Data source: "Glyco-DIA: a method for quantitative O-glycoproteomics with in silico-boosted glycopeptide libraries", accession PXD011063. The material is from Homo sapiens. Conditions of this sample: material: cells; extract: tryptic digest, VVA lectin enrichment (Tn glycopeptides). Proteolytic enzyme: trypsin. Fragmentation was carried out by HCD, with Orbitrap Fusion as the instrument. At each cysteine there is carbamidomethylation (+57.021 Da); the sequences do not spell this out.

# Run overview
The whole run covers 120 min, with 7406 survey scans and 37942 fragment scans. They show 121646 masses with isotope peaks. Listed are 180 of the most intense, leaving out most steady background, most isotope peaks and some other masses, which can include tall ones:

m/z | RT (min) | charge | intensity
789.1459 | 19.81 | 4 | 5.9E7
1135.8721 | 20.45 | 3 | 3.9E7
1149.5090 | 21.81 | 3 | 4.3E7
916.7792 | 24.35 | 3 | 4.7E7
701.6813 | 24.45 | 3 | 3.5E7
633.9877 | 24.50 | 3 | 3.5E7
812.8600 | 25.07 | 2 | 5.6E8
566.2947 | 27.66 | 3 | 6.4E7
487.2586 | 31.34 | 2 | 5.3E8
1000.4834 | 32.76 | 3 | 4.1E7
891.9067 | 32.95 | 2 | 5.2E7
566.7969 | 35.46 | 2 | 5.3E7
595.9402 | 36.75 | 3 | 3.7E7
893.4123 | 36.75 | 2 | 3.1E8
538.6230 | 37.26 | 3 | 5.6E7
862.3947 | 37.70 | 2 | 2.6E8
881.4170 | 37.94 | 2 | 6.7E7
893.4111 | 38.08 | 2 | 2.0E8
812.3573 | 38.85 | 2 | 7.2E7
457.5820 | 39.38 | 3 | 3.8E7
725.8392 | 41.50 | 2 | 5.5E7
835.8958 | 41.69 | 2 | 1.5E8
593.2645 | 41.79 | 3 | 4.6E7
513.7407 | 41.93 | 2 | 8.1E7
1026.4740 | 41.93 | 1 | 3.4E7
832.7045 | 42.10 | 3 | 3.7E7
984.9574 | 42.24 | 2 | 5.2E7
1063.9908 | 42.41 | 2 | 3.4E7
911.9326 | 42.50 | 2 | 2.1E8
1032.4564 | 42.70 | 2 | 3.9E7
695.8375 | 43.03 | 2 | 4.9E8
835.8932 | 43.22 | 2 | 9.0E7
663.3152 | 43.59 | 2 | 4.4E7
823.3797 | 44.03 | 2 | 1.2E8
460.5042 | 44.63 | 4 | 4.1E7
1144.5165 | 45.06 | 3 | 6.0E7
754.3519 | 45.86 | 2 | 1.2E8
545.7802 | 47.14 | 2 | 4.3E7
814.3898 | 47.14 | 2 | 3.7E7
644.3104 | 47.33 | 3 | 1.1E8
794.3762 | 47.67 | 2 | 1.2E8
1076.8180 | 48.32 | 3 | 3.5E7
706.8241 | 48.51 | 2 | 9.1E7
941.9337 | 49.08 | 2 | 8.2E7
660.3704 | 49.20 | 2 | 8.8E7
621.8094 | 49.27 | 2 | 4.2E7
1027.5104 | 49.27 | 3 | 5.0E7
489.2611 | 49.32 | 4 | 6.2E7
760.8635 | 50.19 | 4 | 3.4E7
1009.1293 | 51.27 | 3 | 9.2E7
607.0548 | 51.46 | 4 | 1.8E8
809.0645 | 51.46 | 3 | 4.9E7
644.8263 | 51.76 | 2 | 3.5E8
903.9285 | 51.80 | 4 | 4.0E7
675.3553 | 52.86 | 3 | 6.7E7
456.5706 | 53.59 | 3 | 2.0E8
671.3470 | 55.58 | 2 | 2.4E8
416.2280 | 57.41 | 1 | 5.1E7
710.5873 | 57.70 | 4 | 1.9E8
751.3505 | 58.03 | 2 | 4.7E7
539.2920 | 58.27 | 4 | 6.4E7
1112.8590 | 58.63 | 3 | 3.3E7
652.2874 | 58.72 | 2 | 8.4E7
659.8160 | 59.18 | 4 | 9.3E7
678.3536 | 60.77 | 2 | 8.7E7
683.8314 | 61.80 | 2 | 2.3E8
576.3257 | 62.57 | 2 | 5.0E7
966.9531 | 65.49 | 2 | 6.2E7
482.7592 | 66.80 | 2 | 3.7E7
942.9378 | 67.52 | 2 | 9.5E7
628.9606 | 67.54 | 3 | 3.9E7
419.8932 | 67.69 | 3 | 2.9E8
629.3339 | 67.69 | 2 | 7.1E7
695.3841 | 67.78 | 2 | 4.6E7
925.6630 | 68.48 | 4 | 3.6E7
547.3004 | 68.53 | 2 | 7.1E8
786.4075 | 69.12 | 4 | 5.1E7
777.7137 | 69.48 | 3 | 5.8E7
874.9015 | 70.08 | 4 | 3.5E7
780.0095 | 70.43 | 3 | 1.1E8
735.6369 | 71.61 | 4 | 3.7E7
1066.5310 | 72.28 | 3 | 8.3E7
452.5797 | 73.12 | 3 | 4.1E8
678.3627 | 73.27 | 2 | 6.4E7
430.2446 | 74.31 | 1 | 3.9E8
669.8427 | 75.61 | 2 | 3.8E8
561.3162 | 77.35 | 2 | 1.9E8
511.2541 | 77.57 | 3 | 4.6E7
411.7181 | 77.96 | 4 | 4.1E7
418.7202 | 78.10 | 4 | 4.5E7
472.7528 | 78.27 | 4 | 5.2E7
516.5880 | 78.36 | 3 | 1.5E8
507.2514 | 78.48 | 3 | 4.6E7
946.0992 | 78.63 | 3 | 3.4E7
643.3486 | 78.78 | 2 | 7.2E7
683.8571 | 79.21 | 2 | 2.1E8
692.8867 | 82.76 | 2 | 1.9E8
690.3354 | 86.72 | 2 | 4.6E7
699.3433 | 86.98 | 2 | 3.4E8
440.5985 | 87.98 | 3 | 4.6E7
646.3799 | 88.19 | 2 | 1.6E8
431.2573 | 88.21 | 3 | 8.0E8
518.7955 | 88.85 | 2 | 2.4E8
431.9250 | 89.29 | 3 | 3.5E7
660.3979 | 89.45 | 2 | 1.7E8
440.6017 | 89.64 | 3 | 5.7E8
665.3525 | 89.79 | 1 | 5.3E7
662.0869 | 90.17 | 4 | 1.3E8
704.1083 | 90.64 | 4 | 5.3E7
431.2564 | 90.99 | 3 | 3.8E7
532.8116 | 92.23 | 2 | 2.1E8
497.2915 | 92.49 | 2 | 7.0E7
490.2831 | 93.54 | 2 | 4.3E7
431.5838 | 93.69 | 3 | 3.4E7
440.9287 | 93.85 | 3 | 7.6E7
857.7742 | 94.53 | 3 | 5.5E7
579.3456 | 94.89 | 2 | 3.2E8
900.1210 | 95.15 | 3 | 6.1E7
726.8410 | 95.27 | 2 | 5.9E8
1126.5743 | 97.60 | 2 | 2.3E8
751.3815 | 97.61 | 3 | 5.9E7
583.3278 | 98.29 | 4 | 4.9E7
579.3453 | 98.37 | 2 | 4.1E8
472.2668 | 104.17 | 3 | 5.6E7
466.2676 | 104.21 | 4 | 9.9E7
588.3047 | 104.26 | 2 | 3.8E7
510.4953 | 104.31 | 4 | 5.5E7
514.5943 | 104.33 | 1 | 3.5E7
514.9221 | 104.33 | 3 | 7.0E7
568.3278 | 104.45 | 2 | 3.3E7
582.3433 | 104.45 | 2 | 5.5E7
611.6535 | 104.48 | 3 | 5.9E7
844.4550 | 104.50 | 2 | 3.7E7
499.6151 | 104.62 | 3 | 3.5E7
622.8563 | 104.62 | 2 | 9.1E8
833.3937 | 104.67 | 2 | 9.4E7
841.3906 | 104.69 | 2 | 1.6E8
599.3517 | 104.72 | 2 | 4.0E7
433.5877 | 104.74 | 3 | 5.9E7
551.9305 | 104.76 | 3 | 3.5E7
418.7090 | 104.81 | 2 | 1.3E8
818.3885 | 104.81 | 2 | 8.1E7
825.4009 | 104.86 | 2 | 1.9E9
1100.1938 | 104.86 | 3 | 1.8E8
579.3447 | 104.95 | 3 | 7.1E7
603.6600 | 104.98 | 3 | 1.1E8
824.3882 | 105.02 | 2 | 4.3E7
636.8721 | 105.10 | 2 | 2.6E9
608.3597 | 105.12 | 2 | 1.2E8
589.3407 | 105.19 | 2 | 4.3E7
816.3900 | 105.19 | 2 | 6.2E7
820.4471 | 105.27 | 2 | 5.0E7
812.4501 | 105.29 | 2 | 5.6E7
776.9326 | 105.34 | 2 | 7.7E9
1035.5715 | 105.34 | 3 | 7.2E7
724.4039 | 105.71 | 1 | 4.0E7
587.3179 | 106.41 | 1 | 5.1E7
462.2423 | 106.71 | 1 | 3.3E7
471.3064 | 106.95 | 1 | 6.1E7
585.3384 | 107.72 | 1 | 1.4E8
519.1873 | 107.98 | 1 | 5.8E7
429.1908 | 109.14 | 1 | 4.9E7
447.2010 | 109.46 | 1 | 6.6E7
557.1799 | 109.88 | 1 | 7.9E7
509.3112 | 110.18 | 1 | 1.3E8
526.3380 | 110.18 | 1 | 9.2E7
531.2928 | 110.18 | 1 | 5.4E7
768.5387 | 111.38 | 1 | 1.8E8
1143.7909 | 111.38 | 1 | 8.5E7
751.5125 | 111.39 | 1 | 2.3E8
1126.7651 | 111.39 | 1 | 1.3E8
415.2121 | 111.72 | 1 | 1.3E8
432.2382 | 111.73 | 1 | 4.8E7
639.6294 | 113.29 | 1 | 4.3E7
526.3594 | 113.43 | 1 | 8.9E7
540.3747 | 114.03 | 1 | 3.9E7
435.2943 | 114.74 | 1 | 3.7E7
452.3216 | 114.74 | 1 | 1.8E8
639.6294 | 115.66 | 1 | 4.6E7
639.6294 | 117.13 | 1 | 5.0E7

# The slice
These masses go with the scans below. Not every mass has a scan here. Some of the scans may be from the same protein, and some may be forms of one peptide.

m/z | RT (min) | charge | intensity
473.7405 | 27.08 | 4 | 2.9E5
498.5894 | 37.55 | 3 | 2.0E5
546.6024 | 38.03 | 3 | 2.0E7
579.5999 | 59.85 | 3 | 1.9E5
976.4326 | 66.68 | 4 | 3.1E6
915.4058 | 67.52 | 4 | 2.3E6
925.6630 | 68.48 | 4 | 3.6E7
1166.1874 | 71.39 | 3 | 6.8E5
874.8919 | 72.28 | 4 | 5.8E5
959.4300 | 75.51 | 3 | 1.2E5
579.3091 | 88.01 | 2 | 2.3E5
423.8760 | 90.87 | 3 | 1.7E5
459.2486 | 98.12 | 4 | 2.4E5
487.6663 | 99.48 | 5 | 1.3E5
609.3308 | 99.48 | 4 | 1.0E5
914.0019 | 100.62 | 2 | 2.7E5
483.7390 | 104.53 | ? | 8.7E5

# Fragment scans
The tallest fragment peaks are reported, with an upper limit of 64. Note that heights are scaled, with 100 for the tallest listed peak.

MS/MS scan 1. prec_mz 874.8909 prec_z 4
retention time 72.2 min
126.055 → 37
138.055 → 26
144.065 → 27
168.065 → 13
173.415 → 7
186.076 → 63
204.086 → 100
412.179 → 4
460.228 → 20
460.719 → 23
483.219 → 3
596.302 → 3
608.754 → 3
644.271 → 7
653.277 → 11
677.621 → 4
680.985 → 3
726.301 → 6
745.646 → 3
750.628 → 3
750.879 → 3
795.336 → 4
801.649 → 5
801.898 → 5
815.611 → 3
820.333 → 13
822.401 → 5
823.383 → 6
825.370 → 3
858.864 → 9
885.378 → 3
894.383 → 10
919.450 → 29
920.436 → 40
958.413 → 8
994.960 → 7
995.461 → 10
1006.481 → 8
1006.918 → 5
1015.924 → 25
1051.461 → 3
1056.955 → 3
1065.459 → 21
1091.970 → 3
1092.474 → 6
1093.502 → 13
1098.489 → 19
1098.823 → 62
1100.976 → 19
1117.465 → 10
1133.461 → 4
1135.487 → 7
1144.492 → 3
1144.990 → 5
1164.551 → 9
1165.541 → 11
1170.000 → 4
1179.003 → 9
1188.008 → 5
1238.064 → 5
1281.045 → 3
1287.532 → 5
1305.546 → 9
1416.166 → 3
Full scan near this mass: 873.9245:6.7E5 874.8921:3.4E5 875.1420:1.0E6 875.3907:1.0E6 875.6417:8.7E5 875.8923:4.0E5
Assignment: EFHHGPDPTDTAPGEQAQDVASSPPESSFQK + O-linked sugar of composition HexNAc1 (+203.079 Da) (site open)
Estimated confidence: probable
Other contenders: none found
Ion assignments: 138.055: ox HexNAc fragment, 144.065: ox HexNAc fragment, 168.065: ox HexNAc-2H2O, 186.076: ox HexNAc-H2O, 204.086: ox HexNAc, 412.179: PGEQ internal, 460.228: y8++, 483.219: PGEQA internal, 596.302: y5, 608.754: b11-H2O++, 644.271: b12-H2O++, 653.277: b12++, 677.621: b19+++, 820.333: b7, 822.401: y7, 858.864: b16++, 885.378: b17-H2O++, 894.383: b17++, 919.450: y8, 958.413: b18++, 994.960: y19++, 995.461: y19++ M+1, 1006.481: y9, 1006.918: b19-H2O++, 1015.924: b19++, 1065.459: b20++, 1091.970: b21-H2O++, 1092.474: b21-H2O++ M+1, 1098.489: Y0+++, 1098.823: Y0+++ M+1, 1100.976: b21++, 1133.461: b10, 1135.487: b22-H2O++, 1144.492: b22++, 1144.990: b22++ M+1, 1164.551: y11, 1179.003: b23-H2O++, 1188.008: b23++, 1287.532: b12-H2O, 1305.546: b12

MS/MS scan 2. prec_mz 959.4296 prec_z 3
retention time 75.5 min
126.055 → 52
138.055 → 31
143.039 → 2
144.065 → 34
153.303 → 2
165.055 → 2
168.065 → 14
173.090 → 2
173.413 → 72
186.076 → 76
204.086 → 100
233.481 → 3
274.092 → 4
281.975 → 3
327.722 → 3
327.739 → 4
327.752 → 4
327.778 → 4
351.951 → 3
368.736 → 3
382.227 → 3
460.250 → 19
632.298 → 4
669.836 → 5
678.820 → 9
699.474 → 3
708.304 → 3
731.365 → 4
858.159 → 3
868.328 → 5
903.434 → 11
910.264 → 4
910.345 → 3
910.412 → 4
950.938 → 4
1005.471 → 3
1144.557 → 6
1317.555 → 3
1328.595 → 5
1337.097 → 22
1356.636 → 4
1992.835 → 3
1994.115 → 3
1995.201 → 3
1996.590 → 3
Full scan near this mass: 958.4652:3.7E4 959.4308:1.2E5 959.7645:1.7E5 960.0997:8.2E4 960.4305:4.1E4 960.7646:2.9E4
Assignment: no reliable match

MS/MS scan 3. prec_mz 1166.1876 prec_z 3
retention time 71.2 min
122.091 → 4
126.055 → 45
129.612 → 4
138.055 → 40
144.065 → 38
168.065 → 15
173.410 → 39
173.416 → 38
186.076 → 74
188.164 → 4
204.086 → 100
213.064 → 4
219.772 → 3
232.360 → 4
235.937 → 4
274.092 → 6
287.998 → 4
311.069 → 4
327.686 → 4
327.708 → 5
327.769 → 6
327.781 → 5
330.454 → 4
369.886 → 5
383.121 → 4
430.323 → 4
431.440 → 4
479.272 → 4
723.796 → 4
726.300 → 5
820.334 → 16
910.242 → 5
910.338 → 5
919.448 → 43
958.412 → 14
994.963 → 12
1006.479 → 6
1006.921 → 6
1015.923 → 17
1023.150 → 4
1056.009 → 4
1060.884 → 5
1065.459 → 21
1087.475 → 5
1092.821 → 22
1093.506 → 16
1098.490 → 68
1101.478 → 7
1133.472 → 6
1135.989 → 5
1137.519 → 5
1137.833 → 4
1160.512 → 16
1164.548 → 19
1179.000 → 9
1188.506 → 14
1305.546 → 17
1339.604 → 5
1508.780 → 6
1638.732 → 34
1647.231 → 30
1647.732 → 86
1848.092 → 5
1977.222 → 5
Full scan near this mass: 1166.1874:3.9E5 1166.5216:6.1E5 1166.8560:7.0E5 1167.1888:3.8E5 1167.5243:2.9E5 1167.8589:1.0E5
Assignment: not identified

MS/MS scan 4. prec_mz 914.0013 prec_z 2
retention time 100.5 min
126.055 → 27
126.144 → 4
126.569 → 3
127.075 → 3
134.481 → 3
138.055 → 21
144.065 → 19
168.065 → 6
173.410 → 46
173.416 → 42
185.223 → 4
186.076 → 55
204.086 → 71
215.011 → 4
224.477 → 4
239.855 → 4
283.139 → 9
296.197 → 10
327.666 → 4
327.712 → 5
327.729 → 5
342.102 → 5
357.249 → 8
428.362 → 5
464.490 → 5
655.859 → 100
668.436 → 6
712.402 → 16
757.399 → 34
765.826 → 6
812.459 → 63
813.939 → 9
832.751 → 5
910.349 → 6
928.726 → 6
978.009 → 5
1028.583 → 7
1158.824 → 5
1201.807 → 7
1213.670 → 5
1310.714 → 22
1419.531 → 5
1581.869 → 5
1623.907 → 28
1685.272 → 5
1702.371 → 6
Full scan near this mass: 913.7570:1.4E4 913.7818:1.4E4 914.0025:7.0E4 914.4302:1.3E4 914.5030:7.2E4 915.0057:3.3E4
Assignment: ISLPGQMAGTPITPLK + O-linked sugar of composition HexNAc1 (+203.079 Da) (site open)
Estimated confidence: probable
Other contenders: none found
Ion assignments: 138.055: ox HexNAc fragment, 144.065: ox HexNAc fragment, 168.065: ox HexNAc-2H2O, 186.076: ox HexNAc-H2O, 204.086: ox HexNAc, 283.139: PGQ internal, 296.197: b3-H2O, 357.249: y3, 655.859: y13++, 668.436: y6, 712.402: y14++, 812.459: Y0++, 1028.583: y10, 1213.670: y12, 1310.714: y13, 1623.907: Y0

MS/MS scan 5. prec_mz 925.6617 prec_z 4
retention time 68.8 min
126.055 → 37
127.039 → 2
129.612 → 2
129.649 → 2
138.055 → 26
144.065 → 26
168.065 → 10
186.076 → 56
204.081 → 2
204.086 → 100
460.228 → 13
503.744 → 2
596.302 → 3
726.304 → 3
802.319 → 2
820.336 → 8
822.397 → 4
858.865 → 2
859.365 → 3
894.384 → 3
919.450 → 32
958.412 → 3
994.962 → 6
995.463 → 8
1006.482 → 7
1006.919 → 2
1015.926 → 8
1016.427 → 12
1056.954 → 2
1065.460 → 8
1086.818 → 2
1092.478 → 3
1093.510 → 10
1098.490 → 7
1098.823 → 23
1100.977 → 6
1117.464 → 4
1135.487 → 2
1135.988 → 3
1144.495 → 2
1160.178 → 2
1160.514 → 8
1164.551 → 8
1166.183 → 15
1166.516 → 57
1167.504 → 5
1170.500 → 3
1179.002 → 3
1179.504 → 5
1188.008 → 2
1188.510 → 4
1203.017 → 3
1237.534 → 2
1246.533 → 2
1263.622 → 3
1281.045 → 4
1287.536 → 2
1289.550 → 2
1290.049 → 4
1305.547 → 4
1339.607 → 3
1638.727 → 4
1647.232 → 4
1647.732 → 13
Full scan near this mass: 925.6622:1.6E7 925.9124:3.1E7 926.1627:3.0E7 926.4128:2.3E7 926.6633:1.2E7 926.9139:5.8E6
Assignment: EFHHGPDPTDTAPGEQAQDVASSPPESSFQK and O-linked sugar of composition HexNAc2 (+406.159 Da), position not fixed by the fragments
Estimated confidence: probable
Other contenders: none found
Ion assignments: 138.055: ox HexNAc fragment, 144.065: ox HexNAc fragment, 168.065: ox HexNAc-2H2O, 186.076: ox HexNAc-H2O, 204.086: ox HexNAc, 460.228: y8++, 503.744: y9++, 596.302: y5, 802.319: b7-H2O, 820.336: b7, 822.397: y7, 858.865: b16++, 859.365: b16++ M+1, 894.384: b17++, 919.450: y8, 958.412: b18++, 994.962: y19++, 995.463: y19++ M+1, 1006.482: y9, 1006.919: b19-H2O++, 1015.926: b19++, 1016.427: b19++ M+1, 1056.954: b20-NH3++, 1065.460: b20++, 1093.510: y10, 1098.490: Y0+++, 1098.823: Y0+++ M+1, 1100.977: b21++, 1135.487: b22-H2O++, 1135.988: b22-NH3++, 1144.495: b22++, 1164.551: y11, 1166.183: Y1+++, 1166.516: Y1+++ M+1, 1179.002: b23-H2O++, 1179.504: b23-NH3++, 1188.008: b23++, 1188.510: b23++ M+1, 1263.622: y12, 1287.536: b12-H2O, 1305.547: b12, 1647.232: Y0++, 1647.732: Y0++ M+1

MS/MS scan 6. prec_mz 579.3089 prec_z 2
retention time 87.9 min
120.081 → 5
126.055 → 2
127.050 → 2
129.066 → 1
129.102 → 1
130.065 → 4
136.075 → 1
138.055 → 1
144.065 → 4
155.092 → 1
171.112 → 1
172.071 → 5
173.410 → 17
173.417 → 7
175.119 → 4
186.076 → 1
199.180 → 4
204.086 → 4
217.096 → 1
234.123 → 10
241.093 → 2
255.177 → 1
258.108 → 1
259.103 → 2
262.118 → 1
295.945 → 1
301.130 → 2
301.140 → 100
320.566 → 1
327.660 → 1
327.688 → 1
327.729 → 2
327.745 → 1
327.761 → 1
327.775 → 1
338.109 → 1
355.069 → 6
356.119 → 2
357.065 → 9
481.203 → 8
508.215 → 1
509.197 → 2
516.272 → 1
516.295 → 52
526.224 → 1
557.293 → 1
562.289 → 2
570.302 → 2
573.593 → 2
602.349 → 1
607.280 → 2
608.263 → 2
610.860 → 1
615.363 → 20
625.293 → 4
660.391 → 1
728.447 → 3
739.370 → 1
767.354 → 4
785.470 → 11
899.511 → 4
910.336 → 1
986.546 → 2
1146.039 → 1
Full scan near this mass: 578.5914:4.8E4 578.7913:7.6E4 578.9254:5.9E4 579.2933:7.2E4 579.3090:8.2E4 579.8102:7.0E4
Assignment: GNSNGLVPMLR
Estimated confidence: confident
Other contenders: none found
Ion assignments: 172.071: b2, 175.119: y1, 241.093: b3-H2O, 259.103: b3, 356.119: b4-NH3, 516.295: y4, 526.224: b6-NH3, 570.302: p-H2O++, 615.363: y5, 625.293: b7-NH3, 728.447: y6, 739.370: b8, 785.470: y7, 899.511: y8, 986.546: y9

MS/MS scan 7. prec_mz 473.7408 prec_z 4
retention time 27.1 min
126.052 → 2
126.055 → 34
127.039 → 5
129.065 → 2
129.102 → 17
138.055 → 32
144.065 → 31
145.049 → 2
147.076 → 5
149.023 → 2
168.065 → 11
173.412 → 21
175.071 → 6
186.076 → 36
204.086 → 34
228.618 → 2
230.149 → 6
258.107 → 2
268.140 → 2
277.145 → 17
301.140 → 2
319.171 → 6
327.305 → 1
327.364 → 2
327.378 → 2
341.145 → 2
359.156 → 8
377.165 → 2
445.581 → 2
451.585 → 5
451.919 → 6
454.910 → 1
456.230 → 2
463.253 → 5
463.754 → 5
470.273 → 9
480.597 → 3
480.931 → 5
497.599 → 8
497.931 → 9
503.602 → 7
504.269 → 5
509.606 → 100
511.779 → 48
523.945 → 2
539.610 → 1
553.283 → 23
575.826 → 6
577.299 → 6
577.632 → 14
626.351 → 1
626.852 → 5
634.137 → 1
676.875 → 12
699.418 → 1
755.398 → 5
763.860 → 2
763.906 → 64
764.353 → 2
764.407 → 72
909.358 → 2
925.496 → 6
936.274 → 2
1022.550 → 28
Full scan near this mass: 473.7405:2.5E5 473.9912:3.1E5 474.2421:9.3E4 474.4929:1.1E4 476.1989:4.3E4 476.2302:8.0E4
Assignment: SSTTKPPFKPHGSR + O-linked sugar of composition HexNAc1Hex1 (+365.132 Da) (site open)
Estimated confidence: probable
Other contenders: none found
Ion assignments: 138.055: ox HexNAc fragment, 144.065: ox HexNAc fragment, 147.076: a2, 168.065: ox HexNAc-2H2O, 175.071: b2, 186.076: ox HexNAc-H2O, 204.086: ox HexNAc, 228.618: y4++, 230.149: TK internal, 258.107: b3-H2O, 268.140: y5-H2O++, 277.145: y5++, 319.171: y3, 359.156: b4-H2O, 377.165: b4, 451.585: y12+++, 451.919: y12+++ M+1, 456.230: y4, 463.253: y8++, 463.754: y8++ M+1, 470.273: KPPF internal, 480.597: y13+++, 509.606: Y0+++, 511.779: y9++, 553.283: y5, 575.826: y10++, 577.299: Y1+++, 626.351: y11++, 676.875: y12++, 763.906: Y0++, 764.407: Y0++ M+1, 925.496: y8, 1022.550: y9

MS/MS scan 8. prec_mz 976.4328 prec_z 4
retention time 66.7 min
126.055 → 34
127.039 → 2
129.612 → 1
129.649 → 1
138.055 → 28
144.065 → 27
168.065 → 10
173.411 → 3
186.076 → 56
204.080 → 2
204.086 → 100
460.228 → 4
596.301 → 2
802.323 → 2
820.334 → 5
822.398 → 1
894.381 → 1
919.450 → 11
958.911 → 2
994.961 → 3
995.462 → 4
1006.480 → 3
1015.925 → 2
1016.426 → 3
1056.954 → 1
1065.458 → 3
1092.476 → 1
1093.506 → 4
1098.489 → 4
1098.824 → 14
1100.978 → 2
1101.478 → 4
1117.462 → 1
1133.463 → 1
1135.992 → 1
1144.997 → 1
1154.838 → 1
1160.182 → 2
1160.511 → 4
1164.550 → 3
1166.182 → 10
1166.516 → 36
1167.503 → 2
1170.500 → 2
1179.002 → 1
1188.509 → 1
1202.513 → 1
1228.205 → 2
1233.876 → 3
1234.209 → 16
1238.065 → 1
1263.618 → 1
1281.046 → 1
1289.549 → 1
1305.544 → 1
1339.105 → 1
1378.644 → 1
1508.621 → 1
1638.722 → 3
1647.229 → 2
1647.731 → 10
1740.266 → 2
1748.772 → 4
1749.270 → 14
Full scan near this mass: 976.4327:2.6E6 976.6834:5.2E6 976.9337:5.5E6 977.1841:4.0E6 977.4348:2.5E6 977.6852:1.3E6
Assignment: EFHHGPDPTDTAPGEQAQDVASSPPESSFQK and O-linked sugar of composition HexNAc3 (+609.238 Da), position not fixed by the fragments
Estimated confidence: probable
Other contenders: none found
Ion assignments: 138.055: ox HexNAc fragment, 144.065: ox HexNAc fragment, 168.065: ox HexNAc-2H2O, 186.076: ox HexNAc-H2O, 204.086: ox HexNAc, 460.228: y8++, 596.301: y5, 802.323: b7-H2O, 820.334: b7, 822.398: y7, 894.381: b17++, 919.450: y8, 994.961: y19++, 995.462: y19++ M+1, 1006.480: y9, 1015.925: b19++, 1016.426: b19++ M+1, 1056.954: b20-NH3++, 1065.458: b20++, 1093.506: y10, 1098.489: Y0+++, 1098.824: Y0+++ M+1, 1100.978: b21++, 1101.478: b21++ M+1, 1133.463: b10, 1164.550: y11, 1166.182: Y1+++, 1166.516: Y1+++ M+1, 1179.002: b23-H2O++, 1263.618: y12, 1305.544: b12, 1378.644: y13, 1647.229: Y0++, 1748.772: Y1++, 1749.270: Y1++ M+1

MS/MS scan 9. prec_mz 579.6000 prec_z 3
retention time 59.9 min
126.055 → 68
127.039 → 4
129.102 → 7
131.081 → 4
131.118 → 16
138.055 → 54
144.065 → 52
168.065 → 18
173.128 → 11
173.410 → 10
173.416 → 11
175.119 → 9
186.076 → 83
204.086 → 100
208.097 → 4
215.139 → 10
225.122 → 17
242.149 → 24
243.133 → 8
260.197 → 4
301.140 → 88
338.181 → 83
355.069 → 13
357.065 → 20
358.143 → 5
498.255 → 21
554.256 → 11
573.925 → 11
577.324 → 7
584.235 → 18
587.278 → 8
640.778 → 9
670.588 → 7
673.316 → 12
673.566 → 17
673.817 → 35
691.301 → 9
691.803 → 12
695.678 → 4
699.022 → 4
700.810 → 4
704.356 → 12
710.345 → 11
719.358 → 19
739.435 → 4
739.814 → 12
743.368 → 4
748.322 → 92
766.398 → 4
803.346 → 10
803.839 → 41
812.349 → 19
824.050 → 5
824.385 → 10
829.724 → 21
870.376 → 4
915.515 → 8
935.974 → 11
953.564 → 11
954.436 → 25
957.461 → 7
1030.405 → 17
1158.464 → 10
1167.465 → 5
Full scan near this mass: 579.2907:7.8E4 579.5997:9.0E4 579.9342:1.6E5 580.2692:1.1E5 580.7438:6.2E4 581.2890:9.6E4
Assignment: IQNTLHCCGVTDYR
Estimated confidence: confident
Other contenders: none found
Ion assignments: 175.119: y1, 225.122: b2-NH3, 242.149: b2, 338.181: y2, 554.256: y4, 573.925: p-NH3+++, 584.235: y9++, 640.778: y10++, 691.301: y11++, 691.803: y11++ M+1, 710.345: y6, 739.814: y12-NH3++, 748.322: y12++, 803.346: y13-H2O++, 803.839: y13-NH3++, 812.349: y13++, 870.376: y7, 1030.405: y8, 1167.465: y9

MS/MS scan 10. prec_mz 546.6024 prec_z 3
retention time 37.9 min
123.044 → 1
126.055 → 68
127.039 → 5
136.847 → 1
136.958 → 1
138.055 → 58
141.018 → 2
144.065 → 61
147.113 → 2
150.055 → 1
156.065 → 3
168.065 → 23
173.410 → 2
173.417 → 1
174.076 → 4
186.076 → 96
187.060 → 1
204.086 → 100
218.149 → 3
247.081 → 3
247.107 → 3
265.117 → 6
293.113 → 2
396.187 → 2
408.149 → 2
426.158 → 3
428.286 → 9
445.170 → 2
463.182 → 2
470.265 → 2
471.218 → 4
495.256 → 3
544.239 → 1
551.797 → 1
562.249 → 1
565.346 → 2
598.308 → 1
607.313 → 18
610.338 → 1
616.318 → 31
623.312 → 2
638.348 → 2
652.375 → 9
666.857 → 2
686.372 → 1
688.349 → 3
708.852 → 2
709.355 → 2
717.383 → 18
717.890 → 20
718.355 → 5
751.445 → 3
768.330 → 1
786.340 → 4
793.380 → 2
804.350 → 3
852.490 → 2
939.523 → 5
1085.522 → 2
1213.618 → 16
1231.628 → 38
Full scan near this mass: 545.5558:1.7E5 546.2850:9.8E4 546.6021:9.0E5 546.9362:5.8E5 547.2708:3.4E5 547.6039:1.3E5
Assignment: YWGEIPISSSQTNR
Estimated confidence: possible
Other contenders: none found
Ion assignments: 495.256: y9++, 551.797: y10++, 607.313: y11-H2O++, 616.318: y11++, 1213.618: y11-H2O, 1231.628: y11

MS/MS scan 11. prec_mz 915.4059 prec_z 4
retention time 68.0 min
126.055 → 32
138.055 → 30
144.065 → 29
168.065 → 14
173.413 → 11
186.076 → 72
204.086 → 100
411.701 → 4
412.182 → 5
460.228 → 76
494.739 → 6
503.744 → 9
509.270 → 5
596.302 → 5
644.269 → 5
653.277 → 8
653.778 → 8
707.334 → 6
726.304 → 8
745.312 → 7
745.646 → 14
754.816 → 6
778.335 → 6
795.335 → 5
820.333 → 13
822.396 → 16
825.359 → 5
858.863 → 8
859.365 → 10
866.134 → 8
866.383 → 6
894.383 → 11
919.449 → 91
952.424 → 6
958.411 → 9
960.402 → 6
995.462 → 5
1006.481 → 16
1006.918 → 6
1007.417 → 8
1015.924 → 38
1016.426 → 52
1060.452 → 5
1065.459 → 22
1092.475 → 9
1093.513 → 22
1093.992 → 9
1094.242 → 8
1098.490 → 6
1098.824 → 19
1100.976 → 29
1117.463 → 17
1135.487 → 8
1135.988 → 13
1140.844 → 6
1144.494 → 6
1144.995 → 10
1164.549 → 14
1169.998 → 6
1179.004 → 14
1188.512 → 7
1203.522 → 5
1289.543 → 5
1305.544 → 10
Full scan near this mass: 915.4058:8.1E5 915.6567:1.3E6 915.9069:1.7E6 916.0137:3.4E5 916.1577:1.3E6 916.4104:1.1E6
Assignment: EFHHGPDPTDTAPGEQAQDVASSPPESSFQK and O-linked sugar of composition HexNAc1Hex1 (+365.132 Da), position not fixed by the fragments
Estimated confidence: probable
Other contenders: none found
Ion assignments: 138.055: ox HexNAc fragment, 144.065: ox HexNAc fragment, 168.065: ox HexNAc-2H2O, 186.076: ox HexNAc-H2O, 204.086: ox HexNAc, 411.701: y7++, 412.182: PGEQ internal, 460.228: y8++, 494.739: y9-H2O++, 503.744: y9++, 509.270: y4, 596.302: y5, 644.269: b12-H2O++, 653.277: b12++, 653.778: b12++ M+1, 707.334: y6-H2O, 820.333: b7, 822.396: y7, 858.863: b16++, 859.365: b16++ M+1, 894.383: b17++, 919.449: y8, 958.411: b18++, 1006.481: y9, 1006.918: b19-H2O++, 1007.417: b19-NH3++, 1015.924: b19++, 1016.426: b19++ M+1, 1065.459: b20++, 1093.513: y10, 1098.490: Y0+++, 1098.824: Y0+++ M+1, 1100.976: b21++, 1135.487: b22-H2O++, 1135.988: b22-NH3++, 1144.494: b22++, 1144.995: b22++ M+1, 1164.549: y11, 1179.004: b23-H2O++, 1305.544: b12

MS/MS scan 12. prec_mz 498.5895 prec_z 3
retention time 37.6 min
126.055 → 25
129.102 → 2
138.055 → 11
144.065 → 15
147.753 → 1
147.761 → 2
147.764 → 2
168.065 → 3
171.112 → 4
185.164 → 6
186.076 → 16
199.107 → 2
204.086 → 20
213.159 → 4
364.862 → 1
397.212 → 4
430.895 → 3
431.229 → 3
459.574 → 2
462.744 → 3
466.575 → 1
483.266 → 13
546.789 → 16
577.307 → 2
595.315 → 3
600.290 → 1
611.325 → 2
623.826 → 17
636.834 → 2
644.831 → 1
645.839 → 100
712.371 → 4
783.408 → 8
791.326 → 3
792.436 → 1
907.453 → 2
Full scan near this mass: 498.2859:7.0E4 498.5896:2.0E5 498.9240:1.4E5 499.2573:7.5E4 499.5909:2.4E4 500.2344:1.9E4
Assignment: unidentified

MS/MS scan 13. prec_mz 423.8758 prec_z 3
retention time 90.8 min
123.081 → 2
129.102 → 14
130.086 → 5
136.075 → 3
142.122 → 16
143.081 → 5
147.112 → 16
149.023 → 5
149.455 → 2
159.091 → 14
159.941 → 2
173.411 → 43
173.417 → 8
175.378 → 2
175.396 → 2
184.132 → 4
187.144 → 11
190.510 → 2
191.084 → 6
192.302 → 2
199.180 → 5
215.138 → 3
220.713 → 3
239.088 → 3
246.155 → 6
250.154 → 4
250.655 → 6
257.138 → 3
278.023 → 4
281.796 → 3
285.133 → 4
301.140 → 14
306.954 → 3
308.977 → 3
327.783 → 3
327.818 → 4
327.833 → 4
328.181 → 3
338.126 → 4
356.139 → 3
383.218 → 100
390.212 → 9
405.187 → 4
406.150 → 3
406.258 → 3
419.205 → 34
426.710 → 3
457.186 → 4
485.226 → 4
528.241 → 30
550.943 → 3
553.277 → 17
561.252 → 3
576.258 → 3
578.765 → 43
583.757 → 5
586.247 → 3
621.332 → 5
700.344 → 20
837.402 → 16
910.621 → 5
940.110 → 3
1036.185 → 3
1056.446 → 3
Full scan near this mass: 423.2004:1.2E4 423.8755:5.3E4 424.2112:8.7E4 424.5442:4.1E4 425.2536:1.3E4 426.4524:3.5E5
Assignment: LTSMHFYGWK
Estimated confidence: confident
Other contenders: none found
Ion assignments: 129.102: y1-H2O, 130.086: y1-NH3, 136.075: immonium Y, 147.112: y1, 159.091: immonium W, 187.144: a2, 215.138: b2, 338.126: SMH-H2O internal, 356.139: SMH internal, 390.212: y3, 419.205: y6++, 457.186: TSMH internal, 528.241: y8++, 553.277: y4, 578.765: y9++, 700.344: y5, 837.402: y6

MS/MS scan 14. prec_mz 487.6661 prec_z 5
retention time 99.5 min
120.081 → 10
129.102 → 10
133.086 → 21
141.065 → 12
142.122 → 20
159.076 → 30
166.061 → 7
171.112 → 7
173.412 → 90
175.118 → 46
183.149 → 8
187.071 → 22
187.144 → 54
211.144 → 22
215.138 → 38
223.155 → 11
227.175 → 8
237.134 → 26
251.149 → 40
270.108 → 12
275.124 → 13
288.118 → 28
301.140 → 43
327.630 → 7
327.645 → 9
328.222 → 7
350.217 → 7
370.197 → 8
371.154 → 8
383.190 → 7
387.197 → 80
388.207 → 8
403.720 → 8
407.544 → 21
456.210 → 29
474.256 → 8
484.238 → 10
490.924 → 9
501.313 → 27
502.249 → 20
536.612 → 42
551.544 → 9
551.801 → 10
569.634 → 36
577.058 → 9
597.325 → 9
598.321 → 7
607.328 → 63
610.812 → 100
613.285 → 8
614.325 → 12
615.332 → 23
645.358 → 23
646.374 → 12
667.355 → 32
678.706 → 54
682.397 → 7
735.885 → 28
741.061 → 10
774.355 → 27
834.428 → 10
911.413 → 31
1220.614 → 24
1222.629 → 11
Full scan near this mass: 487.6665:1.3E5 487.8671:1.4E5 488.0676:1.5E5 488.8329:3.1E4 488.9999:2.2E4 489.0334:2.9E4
Assignment: LTGETLIVHHIPLVHCQVPDR
Estimated confidence: confident
Other contenders: none found
Ion assignments: 141.065: TG-H2O internal, 159.076: TG internal, 175.118: y1, 183.149: IP-CO internal, 187.071: GE internal, 187.144: a2, 211.144: IP internal, 215.138: b2, 223.155: HI-CO internal, 227.175: LI internal, 237.134: VH internal, 251.149: HI internal, 270.108: TGE-H2O internal, 275.124: HH internal, 288.118: TGE internal, 328.222: TLI internal, 350.217: IVH internal, 383.190: b4-H2O, 387.197: y3, 388.207: HHI internal, 407.544: y10+++, 456.210: y7++, 474.256: a5, 484.238: b5-H2O, 490.924: y12+++, 502.249: b5, 536.612: y13+++, 569.634: y14+++, 597.325: b6-H2O, 607.328: y15+++, 610.812: y10++, 614.325: y5, 615.332: b6, 667.355: y11++, 678.706: y17+++, 735.885: y12++, 774.355: y6, 911.413: y7, 1220.614: y10

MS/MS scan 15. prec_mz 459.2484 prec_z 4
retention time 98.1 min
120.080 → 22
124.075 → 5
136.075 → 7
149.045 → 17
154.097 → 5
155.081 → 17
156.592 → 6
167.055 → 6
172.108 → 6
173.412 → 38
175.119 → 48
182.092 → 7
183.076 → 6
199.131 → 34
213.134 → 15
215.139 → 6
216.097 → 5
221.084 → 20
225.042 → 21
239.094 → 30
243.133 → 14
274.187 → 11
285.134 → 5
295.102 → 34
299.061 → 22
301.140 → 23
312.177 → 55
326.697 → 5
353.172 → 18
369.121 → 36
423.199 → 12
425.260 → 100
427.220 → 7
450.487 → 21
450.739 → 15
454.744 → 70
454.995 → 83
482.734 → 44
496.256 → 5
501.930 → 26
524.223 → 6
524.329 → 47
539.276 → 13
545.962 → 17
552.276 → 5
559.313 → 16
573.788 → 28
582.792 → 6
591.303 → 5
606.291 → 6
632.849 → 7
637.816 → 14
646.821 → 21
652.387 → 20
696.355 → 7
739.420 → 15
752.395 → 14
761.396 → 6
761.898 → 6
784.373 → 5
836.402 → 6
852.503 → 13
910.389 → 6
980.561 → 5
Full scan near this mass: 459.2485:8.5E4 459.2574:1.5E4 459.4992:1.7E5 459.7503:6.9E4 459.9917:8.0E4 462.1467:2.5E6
Assignment: QALEQFHQLSQVLHR
Estimated confidence: confident
Other contenders: none found
Ion assignments: 120.080: immonium F, 156.592: y2++, 172.108: a2, 175.119: y1, 182.092: b2-H2O, 183.076: b2-NH3, 213.134: y3++, 215.139: LE-CO internal, 216.097: SQ internal, 243.133: LE internal, 285.134: FH internal, 312.177: y2, 326.697: y5++, 425.260: y3, 454.744: p-H2O++++, 454.995: p-NH3++++, 482.734: b8-H2O++, 524.329: y4, 539.276: b9-H2O++, 552.276: b5-H2O, 559.313: y9++, 582.792: b10-H2O++, 632.849: y10++, 646.821: b11-H2O++, 652.387: y5, 696.355: b12-H2O++, 739.420: y6, 752.395: y12-H2O++, 761.396: y12++, 761.898: b13++, 836.402: b7-H2O, 852.503: y7, 980.561: y8

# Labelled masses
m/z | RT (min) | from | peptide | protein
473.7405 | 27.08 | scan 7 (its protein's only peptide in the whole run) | SSTTKPPFKPHGSR with O-linked sugar of composition HexNAc1Hex1 (+365.132 Da); the site is not settled | HRG (rests on one peptide)
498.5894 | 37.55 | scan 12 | not assigned | -
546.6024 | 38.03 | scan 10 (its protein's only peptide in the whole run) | YWGEIPISSSQTNR (uncertain) | SUPT7L, if the peptide is right (rests on one peptide)
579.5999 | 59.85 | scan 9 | IQNTLHCCGVTDYR | TSPAN6
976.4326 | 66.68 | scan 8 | EFHHGPDPTDTAPGEQAQDVASSPPESSFQK + O-linked sugar of composition HexNAc3 (+609.238 Da) (site open) | ERP44
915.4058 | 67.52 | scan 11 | EFHHGPDPTDTAPGEQAQDVASSPPESSFQK + O-linked sugar of composition HexNAc1Hex1 (+365.132 Da) (site open) | ERP44
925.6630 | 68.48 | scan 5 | EFHHGPDPTDTAPGEQAQDVASSPPESSFQK with O-linked sugar of composition HexNAc2 (+406.159 Da); the site is not settled | ERP44
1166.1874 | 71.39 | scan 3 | not assigned | -
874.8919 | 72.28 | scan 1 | EFHHGPDPTDTAPGEQAQDVASSPPESSFQK with O-linked sugar of composition HexNAc1 (+203.079 Da) (unlocalised) | ERP44
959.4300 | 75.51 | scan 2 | not assigned | -
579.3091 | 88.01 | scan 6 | GNSNGLVPMLR | RRM1
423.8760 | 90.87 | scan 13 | LTSMHFYGWK | RRM1
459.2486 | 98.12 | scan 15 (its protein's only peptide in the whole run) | QALEQFHQLSQVLHR | ANAPC2 (rests on one peptide)
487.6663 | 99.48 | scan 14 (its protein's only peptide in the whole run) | LTGETLIVHHIPLVHCQVPDR | RUSC2 (rests on one peptide)
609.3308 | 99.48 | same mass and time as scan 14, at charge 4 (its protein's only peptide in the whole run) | LTGETLIVHHIPLVHCQVPDR | RUSC2 (rests on one peptide)
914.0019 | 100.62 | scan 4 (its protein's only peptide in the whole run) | ISLPGQMAGTPITPLK + O-linked sugar of composition HexNAc1 (+203.079 Da) (site open) | GORASP2 (rests on one peptide)
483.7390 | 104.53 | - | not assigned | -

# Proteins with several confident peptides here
- Scans 6 and 13: 2 peptides of Ribonucleoside-diphosphate reductase large subunit (RRM1, P23921). These scans cover residues 267-277 and 720-729 of its 792 residues.